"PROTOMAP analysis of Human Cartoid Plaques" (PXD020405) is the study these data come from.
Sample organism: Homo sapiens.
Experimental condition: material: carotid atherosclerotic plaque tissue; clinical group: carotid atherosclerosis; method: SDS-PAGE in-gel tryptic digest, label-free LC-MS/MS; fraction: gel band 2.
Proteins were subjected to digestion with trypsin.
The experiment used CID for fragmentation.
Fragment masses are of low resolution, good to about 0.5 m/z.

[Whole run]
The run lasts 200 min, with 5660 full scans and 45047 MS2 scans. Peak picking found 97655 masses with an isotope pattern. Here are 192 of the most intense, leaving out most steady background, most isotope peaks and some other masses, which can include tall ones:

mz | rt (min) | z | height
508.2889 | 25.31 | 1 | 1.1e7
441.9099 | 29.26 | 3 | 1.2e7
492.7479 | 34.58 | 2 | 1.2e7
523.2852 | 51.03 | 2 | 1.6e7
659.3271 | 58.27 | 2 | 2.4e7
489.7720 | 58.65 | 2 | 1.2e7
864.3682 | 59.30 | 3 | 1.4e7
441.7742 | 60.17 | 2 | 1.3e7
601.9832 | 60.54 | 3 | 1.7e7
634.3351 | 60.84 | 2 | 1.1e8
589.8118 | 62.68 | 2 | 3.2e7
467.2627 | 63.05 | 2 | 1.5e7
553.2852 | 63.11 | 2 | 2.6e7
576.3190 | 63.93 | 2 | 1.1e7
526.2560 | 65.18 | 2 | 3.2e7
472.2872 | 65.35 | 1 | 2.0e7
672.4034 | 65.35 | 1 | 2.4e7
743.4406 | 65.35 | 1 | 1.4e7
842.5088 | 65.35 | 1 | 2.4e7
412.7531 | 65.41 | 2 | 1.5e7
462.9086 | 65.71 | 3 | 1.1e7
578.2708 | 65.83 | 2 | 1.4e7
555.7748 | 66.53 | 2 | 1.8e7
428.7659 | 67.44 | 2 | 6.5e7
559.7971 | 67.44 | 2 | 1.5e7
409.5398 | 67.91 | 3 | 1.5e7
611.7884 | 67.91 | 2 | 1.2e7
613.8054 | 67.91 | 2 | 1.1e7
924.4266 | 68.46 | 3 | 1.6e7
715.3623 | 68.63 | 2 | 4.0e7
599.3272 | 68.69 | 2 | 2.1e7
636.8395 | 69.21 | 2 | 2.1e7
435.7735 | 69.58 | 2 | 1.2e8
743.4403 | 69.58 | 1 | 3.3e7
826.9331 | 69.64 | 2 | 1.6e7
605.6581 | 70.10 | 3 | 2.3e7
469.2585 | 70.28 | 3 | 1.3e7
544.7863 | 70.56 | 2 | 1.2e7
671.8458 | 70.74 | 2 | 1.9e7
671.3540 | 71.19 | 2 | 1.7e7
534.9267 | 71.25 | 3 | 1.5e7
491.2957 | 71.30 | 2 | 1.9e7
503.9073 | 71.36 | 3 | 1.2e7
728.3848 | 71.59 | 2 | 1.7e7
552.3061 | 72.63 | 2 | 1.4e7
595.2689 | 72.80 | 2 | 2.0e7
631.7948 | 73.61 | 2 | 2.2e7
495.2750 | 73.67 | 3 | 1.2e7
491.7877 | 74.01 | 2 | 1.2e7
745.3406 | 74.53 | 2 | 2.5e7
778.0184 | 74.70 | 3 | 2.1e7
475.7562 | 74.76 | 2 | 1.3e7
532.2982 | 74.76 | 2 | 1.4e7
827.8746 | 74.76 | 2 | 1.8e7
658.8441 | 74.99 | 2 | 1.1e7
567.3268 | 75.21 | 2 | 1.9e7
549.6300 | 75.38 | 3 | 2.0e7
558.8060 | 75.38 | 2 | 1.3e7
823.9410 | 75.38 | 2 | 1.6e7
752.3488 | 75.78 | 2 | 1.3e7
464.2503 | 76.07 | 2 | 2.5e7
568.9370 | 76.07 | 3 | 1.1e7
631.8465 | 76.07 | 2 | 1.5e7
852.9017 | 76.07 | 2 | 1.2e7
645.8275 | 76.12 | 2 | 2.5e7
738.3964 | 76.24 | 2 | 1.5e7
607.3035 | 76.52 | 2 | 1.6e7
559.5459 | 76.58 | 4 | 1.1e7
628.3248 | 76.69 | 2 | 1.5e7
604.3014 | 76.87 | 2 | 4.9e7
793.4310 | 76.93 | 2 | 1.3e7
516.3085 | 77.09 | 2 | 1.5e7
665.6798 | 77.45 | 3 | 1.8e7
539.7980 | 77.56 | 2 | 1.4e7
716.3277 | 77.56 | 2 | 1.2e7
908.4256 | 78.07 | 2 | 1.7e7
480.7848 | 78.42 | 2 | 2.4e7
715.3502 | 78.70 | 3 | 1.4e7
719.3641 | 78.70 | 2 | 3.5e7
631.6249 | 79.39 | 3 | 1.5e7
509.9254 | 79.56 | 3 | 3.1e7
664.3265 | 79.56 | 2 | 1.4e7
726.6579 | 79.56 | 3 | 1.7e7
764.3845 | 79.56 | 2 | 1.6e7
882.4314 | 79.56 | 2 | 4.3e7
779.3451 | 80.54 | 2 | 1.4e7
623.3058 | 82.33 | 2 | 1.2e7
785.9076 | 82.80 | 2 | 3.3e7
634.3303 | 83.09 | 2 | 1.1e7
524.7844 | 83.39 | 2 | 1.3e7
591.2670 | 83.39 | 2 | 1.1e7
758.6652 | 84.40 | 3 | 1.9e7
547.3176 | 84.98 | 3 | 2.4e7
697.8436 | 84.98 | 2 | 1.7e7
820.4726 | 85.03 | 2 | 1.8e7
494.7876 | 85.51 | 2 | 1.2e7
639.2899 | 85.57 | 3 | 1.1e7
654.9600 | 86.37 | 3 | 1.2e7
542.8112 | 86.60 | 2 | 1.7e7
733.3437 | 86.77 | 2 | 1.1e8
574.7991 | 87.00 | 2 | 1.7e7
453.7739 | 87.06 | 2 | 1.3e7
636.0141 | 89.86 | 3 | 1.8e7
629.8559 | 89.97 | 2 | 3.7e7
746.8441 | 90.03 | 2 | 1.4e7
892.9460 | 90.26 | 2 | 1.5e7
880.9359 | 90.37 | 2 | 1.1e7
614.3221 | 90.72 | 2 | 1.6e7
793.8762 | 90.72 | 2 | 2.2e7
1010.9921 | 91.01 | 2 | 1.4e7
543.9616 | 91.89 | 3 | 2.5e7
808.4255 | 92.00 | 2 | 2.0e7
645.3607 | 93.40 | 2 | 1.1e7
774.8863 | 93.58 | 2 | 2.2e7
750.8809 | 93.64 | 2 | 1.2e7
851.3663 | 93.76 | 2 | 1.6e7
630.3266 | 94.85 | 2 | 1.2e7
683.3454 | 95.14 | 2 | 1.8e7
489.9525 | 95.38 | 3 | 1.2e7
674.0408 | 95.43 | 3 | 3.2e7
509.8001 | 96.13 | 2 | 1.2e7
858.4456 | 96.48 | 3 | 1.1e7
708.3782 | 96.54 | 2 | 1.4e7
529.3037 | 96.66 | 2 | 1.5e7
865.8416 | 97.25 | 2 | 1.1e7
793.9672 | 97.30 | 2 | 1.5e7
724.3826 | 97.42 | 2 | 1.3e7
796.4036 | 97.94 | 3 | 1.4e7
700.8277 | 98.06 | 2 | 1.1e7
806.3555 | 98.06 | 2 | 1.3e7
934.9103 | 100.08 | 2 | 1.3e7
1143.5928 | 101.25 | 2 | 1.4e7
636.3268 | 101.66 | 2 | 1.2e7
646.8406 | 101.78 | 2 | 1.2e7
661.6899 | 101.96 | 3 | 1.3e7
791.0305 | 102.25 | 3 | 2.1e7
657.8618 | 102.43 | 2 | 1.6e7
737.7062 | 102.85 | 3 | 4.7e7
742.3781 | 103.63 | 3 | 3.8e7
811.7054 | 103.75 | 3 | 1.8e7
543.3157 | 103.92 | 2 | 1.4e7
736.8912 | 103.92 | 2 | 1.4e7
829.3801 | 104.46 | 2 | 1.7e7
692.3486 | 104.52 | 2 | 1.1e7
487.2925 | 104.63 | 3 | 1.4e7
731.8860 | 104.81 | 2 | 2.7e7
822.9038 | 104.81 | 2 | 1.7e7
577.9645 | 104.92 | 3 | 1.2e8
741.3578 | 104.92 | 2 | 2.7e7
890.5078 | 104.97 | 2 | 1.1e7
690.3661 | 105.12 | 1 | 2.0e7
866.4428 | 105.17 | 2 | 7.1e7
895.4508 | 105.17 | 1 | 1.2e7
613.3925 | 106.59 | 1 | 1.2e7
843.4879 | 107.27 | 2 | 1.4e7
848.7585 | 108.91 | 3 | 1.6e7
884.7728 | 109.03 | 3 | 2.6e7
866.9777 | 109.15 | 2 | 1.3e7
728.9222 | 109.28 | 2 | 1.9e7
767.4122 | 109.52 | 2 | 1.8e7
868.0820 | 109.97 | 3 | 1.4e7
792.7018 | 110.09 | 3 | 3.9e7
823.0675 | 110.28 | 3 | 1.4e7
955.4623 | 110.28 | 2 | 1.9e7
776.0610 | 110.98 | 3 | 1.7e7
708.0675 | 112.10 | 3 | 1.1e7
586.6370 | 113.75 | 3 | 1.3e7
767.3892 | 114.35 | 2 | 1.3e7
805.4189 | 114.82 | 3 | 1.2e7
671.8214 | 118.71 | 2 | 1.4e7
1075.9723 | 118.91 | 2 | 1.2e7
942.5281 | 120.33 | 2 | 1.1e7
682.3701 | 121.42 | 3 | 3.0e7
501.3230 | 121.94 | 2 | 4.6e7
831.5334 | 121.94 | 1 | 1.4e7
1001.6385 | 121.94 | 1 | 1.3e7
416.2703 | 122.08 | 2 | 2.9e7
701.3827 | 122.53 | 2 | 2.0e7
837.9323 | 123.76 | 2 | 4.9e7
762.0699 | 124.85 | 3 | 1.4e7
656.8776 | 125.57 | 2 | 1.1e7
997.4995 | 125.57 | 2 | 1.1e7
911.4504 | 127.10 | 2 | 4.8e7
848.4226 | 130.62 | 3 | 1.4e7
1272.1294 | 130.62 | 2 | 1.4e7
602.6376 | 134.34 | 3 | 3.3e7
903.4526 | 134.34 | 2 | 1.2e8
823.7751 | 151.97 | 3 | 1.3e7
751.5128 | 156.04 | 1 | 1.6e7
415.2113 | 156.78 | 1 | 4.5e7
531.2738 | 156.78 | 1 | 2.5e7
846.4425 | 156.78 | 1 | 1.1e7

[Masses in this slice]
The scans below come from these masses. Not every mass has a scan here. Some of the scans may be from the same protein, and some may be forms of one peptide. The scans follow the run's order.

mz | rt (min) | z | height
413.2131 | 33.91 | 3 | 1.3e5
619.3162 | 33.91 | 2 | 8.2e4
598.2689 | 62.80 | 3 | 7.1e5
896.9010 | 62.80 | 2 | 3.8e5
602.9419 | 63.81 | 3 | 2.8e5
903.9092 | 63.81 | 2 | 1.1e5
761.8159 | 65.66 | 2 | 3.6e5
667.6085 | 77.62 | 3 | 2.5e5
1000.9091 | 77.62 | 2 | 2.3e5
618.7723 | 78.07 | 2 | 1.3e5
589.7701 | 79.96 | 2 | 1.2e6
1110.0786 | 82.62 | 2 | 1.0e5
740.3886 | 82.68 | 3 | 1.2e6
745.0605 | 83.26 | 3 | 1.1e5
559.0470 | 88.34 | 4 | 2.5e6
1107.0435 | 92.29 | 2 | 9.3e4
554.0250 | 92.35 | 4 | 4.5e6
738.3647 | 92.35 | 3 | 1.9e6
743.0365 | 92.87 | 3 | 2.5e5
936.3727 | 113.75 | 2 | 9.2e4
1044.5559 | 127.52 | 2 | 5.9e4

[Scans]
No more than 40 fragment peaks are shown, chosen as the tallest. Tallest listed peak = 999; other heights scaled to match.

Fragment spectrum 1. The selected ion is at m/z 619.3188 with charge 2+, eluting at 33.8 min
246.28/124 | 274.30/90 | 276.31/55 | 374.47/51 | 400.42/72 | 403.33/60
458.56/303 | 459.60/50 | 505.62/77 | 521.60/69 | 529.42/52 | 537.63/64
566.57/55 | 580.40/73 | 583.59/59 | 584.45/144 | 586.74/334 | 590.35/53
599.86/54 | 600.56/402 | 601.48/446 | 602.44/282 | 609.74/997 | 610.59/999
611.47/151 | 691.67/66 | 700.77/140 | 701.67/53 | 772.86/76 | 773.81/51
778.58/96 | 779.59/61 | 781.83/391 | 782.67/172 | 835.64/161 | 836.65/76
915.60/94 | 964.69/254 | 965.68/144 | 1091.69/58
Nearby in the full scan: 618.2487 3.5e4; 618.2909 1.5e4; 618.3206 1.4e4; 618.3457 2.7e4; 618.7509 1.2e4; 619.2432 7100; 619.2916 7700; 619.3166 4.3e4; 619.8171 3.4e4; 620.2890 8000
Identified fragments:
parent-H2O++ 610.59
y(9) 964.69
y(8) 835.64
y(9) M+1 965.68
y(2) or a(2) 246.28
y(7) 778.58
b(2) 274.30
y(8) M+1 836.65
y(4) 400.42
y(6) 691.67
y(7) M+1 779.59
b(3) 403.33
b(10) 1091.69
b(5)-H2O 529.42
What it could be:
1) C[+57.0215]IEGSYKGPVK	0.99
From: Attractin (ATRN, O75882)

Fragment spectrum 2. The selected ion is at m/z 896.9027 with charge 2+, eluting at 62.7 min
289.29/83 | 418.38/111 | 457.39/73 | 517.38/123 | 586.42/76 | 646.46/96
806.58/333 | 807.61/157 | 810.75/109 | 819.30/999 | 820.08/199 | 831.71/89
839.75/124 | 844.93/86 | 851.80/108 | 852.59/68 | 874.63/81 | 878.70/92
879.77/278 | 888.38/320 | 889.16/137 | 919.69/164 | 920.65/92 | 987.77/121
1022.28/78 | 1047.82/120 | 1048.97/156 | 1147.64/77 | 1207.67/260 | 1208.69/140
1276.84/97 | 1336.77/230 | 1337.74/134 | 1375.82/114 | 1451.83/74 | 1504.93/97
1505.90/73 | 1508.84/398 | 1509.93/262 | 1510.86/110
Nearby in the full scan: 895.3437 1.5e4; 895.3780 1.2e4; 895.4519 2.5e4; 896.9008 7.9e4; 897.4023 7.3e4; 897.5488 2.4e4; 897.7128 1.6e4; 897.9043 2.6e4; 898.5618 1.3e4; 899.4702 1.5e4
Identified fragments:
y(13)++ 819.30
y(12) 1508.84
y(6) 806.58
parent-H2O++ 888.38
y(12) M+1 1509.93
y(9) 1207.67
y(10) 1336.77
y(7) 919.69
y(6) M+1 807.61
y(9) M+1 1208.69
y(10) M+1 1337.74
y(4) 517.38
b(9) 987.77
y(8) 1047.82
b(12) 1375.82
y(3) 418.38
b(13) 1504.93
b(11) 1276.84
y(5) 646.46
y(7) M+1 920.65
y(2) 289.29
b(8) 874.63
b(10) 1147.64
b(6) 586.42
y(11) 1451.83
b(13) M+1 1505.90
b(5) 457.39
What it could be:
1) GVKGDEC[+57.0215]QLC[+57.0215]EVENR	0.99
From: Attractin (ATRN, O75882)

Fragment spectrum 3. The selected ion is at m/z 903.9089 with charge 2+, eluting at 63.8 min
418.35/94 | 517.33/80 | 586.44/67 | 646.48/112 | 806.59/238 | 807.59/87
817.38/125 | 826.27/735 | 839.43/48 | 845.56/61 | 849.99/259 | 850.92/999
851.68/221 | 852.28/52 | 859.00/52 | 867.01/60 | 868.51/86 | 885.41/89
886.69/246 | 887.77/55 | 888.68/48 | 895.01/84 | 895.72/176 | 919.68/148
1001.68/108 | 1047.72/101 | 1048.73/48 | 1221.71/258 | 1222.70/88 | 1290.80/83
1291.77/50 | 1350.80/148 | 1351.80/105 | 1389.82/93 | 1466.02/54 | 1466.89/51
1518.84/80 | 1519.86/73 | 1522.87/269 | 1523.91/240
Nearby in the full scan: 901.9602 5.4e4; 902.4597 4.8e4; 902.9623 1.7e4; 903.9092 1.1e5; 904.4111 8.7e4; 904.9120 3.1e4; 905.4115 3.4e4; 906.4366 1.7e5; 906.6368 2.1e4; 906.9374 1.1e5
Compared with scan 2, the neutral mass is about 14.01 Da heavier. Shared peaks include that scan's b(6), y(3), y(5), y(6), y(7) and y(8). Moved by the same mass: that scan's b(9) to 1001.68, b(11) to 1290.80, b(12) to 1389.82, b(13) to 1518.84, y(9) to 1221.71.
Identified fragments:
y(13)++ 826.27
y(12) 1522.87
y(9) 1221.71
y(12) M+1 1523.91
y(6) 806.59
y(7) 919.68
y(10) 1350.80
y(5) 646.48
b(9) 1001.68
y(10) M+1 1351.80
y(8) 1047.72
y(3) 418.35
b(12) 1389.82
y(9) M+1 1222.70
y(6) M+1 807.59
parent-H2O++ 895.01
b(11) 1290.80
b(13) 1518.84
b(13) M+1 1519.86
b(6) 586.44
b(11) M+1 1291.77
y(8) M+1 1048.73
What it could be:
1) GVKGDEC[+71.0371]QLC[+57.0215]EVENR	0.90
From: Attractin (ATRN, O75882)

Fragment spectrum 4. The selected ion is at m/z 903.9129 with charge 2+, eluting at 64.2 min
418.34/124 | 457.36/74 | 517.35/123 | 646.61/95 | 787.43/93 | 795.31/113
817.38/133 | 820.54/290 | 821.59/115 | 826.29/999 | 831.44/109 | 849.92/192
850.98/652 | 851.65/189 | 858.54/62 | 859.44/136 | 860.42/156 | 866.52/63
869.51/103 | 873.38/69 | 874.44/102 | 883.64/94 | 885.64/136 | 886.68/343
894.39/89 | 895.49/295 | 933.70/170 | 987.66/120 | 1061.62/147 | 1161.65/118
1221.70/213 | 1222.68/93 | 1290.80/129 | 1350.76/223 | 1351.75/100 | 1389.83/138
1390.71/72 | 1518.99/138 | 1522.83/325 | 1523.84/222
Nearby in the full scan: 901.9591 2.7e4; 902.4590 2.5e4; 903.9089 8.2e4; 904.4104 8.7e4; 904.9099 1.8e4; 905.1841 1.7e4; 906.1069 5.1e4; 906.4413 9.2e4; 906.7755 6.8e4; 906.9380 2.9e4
Same precursor as scan 3 and at about the same time. A modification may sit on another residue here, which would move the fragments between the two sites. The peaks in common include that scan's b(11), b(12), y(3), y(5), y(9), y(10), y(12) and y(13)++.
Identified fragments:
y(13)++ 826.29
y(12) 1522.83
y(6) 820.54
y(10) 1350.76
y(12) M+1 1523.84
y(9) 1221.70
y(7) 933.70
y(8) 1061.62
b(12) 1389.83
b(11) 1290.80
y(3) 418.34
y(4) 517.35
b(9) 987.66
b(10) 1161.65
y(6) M+1 821.59
b(8) 874.44
y(10) M+1 1351.75
y(5) 646.61
y(9) M+1 1222.68
b(5) 457.36
b(12) M+1 1390.71
y(14)-H2O++ 866.52
What it could be:
1) GVKGDEC[+57.0215]QLC[+71.0371]EVENR	0.90
From: Attractin (ATRN, O75882)

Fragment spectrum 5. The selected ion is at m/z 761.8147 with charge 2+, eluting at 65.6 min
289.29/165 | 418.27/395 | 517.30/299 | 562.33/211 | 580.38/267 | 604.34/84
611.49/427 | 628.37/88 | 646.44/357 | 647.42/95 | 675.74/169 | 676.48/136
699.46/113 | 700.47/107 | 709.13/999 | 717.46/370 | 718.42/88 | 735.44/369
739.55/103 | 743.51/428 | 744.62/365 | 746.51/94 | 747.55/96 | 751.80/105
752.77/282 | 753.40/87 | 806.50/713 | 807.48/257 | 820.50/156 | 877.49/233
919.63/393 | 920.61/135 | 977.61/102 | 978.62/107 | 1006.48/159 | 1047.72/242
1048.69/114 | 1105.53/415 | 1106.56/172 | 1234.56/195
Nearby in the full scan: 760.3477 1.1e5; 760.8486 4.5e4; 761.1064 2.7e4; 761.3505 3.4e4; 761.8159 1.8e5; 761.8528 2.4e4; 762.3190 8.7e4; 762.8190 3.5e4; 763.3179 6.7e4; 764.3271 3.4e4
Against scan 3, the neutral mass is about 284.19 Da lighter. Shared peaks include scan 3's y(3), y(5), y(6), y(7) and y(8). Shifted by that mass: that scan's b(9) to 717.46 (b(6) here), b(11) to 1006.48 (b(8) here), b(12) to 1105.53 (b(9) here), b(13) to 1234.56 (b(10) here).
Identified fragments:
y(6) 806.50
y(9)++ 611.49
b(9) 1105.53
y(3) 418.27
y(7) 919.63
b(6) 717.46
y(5) 646.44
y(4) 517.30
parent-H2O++ 752.77
y(6) M+1 807.48
y(8) 1047.72
b(7) 877.49
b(10) 1234.56
b(9) M+1 1106.56
y(2) 289.29
b(8) 1006.48
y(7) M+1 920.61
y(8) M+1 1048.69
b(6)-H2O 699.46
y(5) M+1 647.42
b(6) M+1 718.42
y(5)-H2O 628.37
b(5) 604.34
What it could be:
1) GDEC[+71.0371]QLC[+57.0215]EVENR	0.90
From: Attractin (ATRN, O75882)

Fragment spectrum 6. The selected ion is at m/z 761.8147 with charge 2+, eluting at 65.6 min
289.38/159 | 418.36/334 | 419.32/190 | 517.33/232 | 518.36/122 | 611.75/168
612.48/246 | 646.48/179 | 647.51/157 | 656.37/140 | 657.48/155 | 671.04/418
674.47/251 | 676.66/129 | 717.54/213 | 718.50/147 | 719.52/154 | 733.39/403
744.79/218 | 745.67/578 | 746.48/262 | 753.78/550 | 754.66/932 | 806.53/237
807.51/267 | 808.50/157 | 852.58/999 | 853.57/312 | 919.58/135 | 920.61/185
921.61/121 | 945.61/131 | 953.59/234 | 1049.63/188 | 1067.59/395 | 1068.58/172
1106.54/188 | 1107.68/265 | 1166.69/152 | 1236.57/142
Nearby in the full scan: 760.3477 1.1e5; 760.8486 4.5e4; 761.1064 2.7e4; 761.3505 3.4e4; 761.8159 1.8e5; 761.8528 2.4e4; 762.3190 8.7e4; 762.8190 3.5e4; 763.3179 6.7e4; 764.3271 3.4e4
The same precursor as scan 5 and at about the same time. A modification may sit on another residue here, which would move the fragments between the two sites. The peaks in common include that scan's b(6), y(2), y(3), y(4), y(5), y(6) and y(7).
Identified fragments:
parent-NH3++ 753.78
y(11)++ 733.39
y(3) 418.36
y(6) 806.53
y(4) 517.33
b(6) 717.54
y(5) 646.48
y(2) 289.38
y(7) 919.58
What it could be:
1) GDE[+14.0157]C[+57.0215]QLC[+57.0215]EVENR	0.50
2) GD[+14.0157]EC[+57.0215]QLC[+57.0215]EVENR	0.35
The doubt is over which residue is modified.
From: Attractin (ATRN, O75882)

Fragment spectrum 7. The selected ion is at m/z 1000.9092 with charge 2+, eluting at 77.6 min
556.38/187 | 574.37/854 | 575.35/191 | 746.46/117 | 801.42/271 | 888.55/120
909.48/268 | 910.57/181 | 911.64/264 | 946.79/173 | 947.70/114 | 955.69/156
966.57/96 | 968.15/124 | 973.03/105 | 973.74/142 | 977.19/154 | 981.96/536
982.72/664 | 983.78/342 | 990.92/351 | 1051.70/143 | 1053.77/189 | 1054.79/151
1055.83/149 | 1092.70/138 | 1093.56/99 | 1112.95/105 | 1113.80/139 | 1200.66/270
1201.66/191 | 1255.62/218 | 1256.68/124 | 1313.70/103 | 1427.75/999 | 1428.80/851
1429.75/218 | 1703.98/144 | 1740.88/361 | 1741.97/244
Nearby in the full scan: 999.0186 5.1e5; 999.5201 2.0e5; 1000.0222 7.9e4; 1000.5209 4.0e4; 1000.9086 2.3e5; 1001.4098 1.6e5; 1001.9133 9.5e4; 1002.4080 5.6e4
Identified fragments:
b(12) 1427.75
y(6) 574.37
b(12) M+1 1428.80
b(15) 1740.88
b(6) 801.42
y(12) 1200.66
y(9) 909.48
b(15) M+1 1741.97
b(10) 1255.62
y(6) M+1 575.35
y(12) M+1 1201.66
y(6)-H2O 556.38
y(9) M+1 910.57
y(16) 1703.98
y(11) 1113.80
b(10) M+1 1256.68
b(7) 888.55
y(8) 746.46
y(13) 1313.70
What it could be:
1) HC[+57.0215]ETC[+57.0215]ISGFYGDPTN[+0.9840]GGK	0.85
From: Attractin (ATRN, O75882)

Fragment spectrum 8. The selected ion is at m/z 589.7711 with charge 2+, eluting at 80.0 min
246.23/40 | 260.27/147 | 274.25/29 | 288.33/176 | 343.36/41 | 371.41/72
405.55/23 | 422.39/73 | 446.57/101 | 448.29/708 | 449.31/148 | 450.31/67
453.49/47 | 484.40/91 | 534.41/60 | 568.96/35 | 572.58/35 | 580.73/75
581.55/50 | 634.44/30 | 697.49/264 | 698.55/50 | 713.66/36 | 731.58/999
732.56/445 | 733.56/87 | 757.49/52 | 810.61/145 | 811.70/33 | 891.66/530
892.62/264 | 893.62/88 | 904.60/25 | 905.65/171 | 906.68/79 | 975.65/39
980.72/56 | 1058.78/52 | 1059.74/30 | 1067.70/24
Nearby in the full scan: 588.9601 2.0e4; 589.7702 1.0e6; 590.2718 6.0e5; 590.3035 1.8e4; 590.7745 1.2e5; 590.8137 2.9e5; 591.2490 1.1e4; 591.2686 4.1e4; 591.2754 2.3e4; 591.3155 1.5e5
Identified fragments:
y(7) 731.58
b(3) 448.29
y(8) 891.66
y(7) M+1 732.56
y(8) M+1 892.62
b(2) 288.33
b(3) M+1 449.31
a(2) 260.27
y(8)++ 446.57
y(4) 422.39
b(6) 757.49
b(8) 975.65
y(7)-H2O 713.66
y(6) 634.44
b(7) 904.60
What it could be:
1) C[+71.0371]LC[+57.0215]PPDFAGK	0.75
From: Latent-transforming growth factor beta-binding protein 4 (LTBP4, Q8N2S1), if the peptide is right

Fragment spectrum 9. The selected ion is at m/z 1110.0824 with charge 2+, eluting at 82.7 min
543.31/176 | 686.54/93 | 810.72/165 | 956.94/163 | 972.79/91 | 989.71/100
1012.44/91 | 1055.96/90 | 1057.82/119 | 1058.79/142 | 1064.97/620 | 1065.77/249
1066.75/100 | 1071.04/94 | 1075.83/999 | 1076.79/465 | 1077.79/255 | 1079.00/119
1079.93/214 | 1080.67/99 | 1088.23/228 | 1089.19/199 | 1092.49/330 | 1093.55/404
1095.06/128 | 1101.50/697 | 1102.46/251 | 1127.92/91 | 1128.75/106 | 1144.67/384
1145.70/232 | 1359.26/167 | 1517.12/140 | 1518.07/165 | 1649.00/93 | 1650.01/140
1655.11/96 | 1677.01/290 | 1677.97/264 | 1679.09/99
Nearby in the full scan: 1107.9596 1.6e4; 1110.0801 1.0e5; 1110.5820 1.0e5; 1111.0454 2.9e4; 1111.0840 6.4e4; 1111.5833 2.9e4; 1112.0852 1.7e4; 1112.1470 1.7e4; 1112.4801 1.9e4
Identified fragments:
y(11) 1075.83
parent-H2O++ 1101.50
y(11) M+1 1076.79
b(10) 1144.67
b(16) 1677.01
b(16) M+1 1677.97
b(10) M+1 1145.70
y(5) 543.31
y(8) 810.72
y(19)++ 956.94
y(11)-NH3 1058.79
y(11)-H2O 1057.82
b(5) 686.54
a(16) 1649.00
b(19)++ 972.79
What it could be:
1) FC[+57.0215]QLHSSGARPPAPAVPGLTR	0.90
From: Latent-transforming growth factor beta-binding protein 4 (LTBP4, Q8N2S1)

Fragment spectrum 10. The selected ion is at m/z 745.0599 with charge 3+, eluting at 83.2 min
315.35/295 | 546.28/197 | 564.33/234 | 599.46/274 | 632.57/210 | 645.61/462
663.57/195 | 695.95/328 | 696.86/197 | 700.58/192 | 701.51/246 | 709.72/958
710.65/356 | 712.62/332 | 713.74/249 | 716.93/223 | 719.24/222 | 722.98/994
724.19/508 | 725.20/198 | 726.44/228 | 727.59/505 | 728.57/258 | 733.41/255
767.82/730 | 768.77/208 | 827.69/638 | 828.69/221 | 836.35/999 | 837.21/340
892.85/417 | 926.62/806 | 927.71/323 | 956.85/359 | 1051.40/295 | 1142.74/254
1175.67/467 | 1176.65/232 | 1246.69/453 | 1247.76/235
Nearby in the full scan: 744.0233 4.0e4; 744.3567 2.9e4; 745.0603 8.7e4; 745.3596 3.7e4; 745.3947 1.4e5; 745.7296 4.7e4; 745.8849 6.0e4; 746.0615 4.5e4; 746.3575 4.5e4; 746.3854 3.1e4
Identified fragments:
y(17)++ 836.35
y(16)++ 767.82
y(18)++ 892.85
y(19)++ 956.85
b(13)++ 712.62
b(16)+++ 564.33
b(4)-NH3 546.28
What it could be:
1) FC[+71.0371]QLHSSGARPPAPAVPGLTR	0.40
From: Latent-transforming growth factor beta-binding protein 4 (LTBP4, Q8N2S1), if the peptide is right

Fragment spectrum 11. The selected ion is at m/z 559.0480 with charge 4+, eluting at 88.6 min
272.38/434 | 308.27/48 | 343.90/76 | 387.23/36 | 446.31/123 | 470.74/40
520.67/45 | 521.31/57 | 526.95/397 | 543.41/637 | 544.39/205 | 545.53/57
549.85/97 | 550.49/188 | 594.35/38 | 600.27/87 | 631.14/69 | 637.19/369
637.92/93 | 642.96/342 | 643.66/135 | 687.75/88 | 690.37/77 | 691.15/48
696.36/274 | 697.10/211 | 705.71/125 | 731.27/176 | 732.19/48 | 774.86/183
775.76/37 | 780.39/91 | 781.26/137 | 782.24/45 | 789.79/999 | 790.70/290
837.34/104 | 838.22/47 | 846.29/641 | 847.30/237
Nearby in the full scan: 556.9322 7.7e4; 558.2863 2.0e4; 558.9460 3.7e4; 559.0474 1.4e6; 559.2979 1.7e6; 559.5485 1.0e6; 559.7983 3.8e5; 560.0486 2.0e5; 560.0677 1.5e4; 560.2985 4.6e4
Identified fragments: nothing assigned
What it could be: no reliable match

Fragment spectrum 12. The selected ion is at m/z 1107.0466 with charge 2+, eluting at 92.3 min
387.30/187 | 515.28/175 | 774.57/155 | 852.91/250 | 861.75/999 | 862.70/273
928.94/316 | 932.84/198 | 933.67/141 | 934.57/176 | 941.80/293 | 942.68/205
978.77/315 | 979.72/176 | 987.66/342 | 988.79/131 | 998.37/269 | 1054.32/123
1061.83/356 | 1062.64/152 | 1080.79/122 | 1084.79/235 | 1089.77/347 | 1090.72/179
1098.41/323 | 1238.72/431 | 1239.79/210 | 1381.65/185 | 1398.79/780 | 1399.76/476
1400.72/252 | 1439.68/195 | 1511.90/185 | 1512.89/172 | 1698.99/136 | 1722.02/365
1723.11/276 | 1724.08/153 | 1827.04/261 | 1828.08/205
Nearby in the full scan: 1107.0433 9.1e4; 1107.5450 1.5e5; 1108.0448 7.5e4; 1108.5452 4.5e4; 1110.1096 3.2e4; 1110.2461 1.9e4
Identified fragments:
y(15)++ 861.75
y(12) 1398.79
y(12) M+1 1399.76
y(11) 1238.72
y(15) 1722.02
y(9) 987.66
parent-H2O++ 1098.41
y(16)++ 941.80
y(15) M+1 1723.11
y(17)++ 998.37
b(16) 1827.04
y(11) M+1 1239.79
b(16) M+1 1828.08
b(13) 1439.68
y(3) 387.30
y(12)-NH3 1381.65
y(13) 1511.90
y(4) 515.28
y(13) M+1 1512.89
y(6) 774.57
b(15) 1698.99
y(9) M+1 988.79
What it could be:
1) AFLC[+57.0215]PLIC[+57.0215]HNGGVC[+57.0215]VKPDR	0.99
From: a variant or close relative of Latent-transforming growth factor beta-binding protein 4 (LTBP4, Q8N2S1)

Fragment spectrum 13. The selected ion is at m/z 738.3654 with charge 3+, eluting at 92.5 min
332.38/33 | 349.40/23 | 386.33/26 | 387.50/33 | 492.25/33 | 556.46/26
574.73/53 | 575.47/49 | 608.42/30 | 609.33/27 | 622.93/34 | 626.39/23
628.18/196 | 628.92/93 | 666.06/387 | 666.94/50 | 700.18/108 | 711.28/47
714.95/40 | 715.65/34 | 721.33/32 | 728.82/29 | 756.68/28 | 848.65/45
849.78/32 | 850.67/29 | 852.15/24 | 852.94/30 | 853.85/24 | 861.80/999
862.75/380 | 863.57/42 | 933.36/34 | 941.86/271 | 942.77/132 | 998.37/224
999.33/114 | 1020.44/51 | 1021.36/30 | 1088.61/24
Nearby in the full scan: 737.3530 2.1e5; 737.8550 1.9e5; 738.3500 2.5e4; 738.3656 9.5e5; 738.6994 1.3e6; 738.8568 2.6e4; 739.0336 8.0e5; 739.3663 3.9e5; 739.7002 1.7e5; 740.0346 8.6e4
The same neutral mass as scan 12, at another charge and at about the same time. Shared peaks include scan 12's y(3), y(15)++, y(16)++ and y(17)++.
Identified fragments:
y(15)++ 861.80
y(17)+++ 666.06
y(16)++ 941.86
y(17)++ 998.37
y(16)+++ 628.18
y(12)++ 700.18
b(4) 492.25
y(3) 387.50
b(3) 332.38
What it could be:
1) AFLC[+57.0215]PLIC[+57.0215]HNGGVC[+57.0215]VKPDR	0.99
From: a variant or close relative of Latent-transforming growth factor beta-binding protein 4 (LTBP4, Q8N2S1)

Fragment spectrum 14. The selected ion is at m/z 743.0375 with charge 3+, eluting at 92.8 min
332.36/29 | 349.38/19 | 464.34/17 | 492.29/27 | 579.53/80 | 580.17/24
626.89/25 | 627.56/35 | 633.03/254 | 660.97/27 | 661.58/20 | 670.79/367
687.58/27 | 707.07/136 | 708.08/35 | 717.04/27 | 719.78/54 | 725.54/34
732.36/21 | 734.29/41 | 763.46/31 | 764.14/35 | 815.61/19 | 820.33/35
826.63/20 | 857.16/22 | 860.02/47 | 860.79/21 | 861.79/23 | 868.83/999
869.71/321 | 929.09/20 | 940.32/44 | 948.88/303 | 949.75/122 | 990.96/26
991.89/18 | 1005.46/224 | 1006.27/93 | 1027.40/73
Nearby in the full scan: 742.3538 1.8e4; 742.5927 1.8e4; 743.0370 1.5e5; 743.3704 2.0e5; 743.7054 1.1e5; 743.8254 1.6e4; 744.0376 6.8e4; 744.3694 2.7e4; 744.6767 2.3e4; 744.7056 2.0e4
Against scan 12, the neutral mass is about 14.01 Da heavier. Moved by the same mass, divided by the ion's charge: that scan's y(15)++ to 868.83, y(16)++ to 948.88, y(17)++ to 1005.46.
Identified fragments:
y(15)++ 868.83
b(12)++ 670.79
y(16)++ 948.88
y(16)+++ 633.03
y(17)++ 1005.46
y(12)++ 707.07
y(13)++ 763.46
b(3) 332.36
b(4) 492.29
b(15)++ 857.16
What it could be:
1) AFLC[+57.0215]PLIC[+57.0215]HNGGVC[+71.0371]VKPDR	0.60
From: a variant or close relative of Latent-transforming growth factor beta-binding protein 4 (LTBP4, Q8N2S1), if the peptide is right

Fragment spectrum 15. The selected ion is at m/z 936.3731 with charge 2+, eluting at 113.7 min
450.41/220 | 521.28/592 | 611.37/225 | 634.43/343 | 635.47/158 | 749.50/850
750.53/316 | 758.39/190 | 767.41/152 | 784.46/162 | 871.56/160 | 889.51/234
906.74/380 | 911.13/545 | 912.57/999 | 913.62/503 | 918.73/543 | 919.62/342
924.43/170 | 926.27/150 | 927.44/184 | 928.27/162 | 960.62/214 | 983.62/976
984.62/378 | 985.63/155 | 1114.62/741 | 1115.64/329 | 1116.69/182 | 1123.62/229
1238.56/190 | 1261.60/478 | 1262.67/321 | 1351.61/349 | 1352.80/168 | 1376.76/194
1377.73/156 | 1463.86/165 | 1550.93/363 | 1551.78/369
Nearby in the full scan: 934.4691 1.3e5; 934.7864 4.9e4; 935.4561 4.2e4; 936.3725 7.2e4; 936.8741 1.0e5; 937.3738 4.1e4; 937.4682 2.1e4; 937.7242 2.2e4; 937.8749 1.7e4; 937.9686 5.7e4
Identified fragments:
y(7) 912.57
y(8) 983.62
y(6) 749.50
y(9) 1114.62
y(4) 521.28
y(7) M+1 913.62
y(10) 1261.60
y(8) M+1 984.62
y(13) M+1 1551.78
y(13) 1550.93
b(11) 1351.61
y(5) 634.43
y(9) M+1 1115.64
y(10) M+1 1262.67
y(6) M+1 750.53
b(7) 889.51
b(9) 1123.62
b(5) 611.37
y(3) 450.41
b(8) 960.62
y(11) 1376.76
b(10) 1238.56
b(6) 758.39
parent-H2O++ 927.44
b(11) M+1 1352.80
y(12) 1463.86
b(7)-H2O 871.56
y(5) M+1 635.47
y(11) M+1 1377.73
What it could be:
1) C[+71.0371]FSSDFMAYDIAC[+57.0215]DR	0.70
From: Attractin (ATRN, O75882), if the peptide is right

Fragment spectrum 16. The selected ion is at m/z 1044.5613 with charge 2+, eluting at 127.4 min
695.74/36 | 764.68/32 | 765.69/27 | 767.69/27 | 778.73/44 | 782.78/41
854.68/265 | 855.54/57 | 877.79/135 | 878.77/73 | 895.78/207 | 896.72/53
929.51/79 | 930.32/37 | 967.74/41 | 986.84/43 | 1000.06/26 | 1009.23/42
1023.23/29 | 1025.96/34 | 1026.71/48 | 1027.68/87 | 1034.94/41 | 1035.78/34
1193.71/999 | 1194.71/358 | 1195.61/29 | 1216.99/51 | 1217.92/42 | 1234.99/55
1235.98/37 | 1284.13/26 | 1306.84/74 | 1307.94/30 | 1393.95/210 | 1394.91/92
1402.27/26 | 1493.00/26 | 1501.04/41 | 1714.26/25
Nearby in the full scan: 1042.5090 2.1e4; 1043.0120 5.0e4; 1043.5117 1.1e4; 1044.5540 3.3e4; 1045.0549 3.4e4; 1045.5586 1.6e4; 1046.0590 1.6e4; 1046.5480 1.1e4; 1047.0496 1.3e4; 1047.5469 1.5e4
Identified fragments: nothing assigned
What it could be: no reliable match

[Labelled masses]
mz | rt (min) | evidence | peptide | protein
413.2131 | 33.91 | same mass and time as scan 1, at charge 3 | C[+57.0215]IEGSYKGPVK | ATRN
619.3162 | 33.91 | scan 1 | C[+57.0215]IEGSYKGPVK | ATRN
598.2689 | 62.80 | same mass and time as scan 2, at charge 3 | GVKGDEC[+57.0215]QLC[+57.0215]EVENR | ATRN
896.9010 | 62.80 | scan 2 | GVKGDEC[+57.0215]QLC[+57.0215]EVENR | ATRN
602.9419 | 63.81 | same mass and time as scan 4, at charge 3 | GVKGDEC[+57.0215]QLC[+71.0371]EVENR | ATRN
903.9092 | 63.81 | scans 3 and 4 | GVKGDEC[+57.0215]QLC[+71.0371]EVENR | ATRN
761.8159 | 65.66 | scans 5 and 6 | GDEC[+71.0371]QLC[+57.0215]EVENR | ATRN
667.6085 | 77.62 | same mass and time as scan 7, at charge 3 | HC[+57.0215]ETC[+57.0215]ISGFYGDPTN[+0.9840]GGK | ATRN
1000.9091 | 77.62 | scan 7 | HC[+57.0215]ETC[+57.0215]ISGFYGDPTN[+0.9840]GGK | ATRN
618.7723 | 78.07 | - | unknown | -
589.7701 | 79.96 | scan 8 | C[+71.0371]LC[+57.0215]PPDFAGK (uncertain) | LTBP4, if the peptide is right
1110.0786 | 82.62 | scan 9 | FC[+57.0215]QLHSSGARPPAPAVPGLTR | LTBP4
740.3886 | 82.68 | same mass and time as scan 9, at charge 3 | FC[+57.0215]QLHSSGARPPAPAVPGLTR | LTBP4
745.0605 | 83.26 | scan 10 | FC[+71.0371]QLHSSGARPPAPAVPGLTR (only a guess) | LTBP4, if the peptide is right
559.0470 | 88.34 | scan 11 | unknown | -
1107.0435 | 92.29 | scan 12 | AFLC[+57.0215]PLIC[+57.0215]HNGGVC[+57.0215]VKPDR | a variant or close relative of LTBP4
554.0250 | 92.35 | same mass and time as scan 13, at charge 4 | AFLC[+57.0215]PLIC[+57.0215]HNGGVC[+57.0215]VKPDR | a variant or close relative of LTBP4
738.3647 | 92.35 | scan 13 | AFLC[+57.0215]PLIC[+57.0215]HNGGVC[+57.0215]VKPDR | a variant or close relative of LTBP4
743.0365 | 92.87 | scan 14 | AFLC[+57.0215]PLIC[+57.0215]HNGGVC[+71.0371]VKPDR (uncertain) | a variant or close relative of LTBP4, if the peptide is right
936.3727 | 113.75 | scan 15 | C[+71.0371]FSSDFMAYDIAC[+57.0215]DR (uncertain) | ATRN, if the peptide is right
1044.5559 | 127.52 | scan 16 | unknown | -

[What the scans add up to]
- Scans 1, 2, 3, 4, 5, 6 and 7: 4 peptides of Attractin (ATRN, O75882). These scans cover residues 1016-1026, 1088-1105 and 1131-1145 of its 1429 residues. Scan 15 may belong here too.
- Scans 9, 12 and 13: 2 peptides of Latent-transforming growth factor beta-binding protein 4 (LTBP4, Q8N2S1) or of its close relatives. Scans 8, 10 and 14 may belong here too.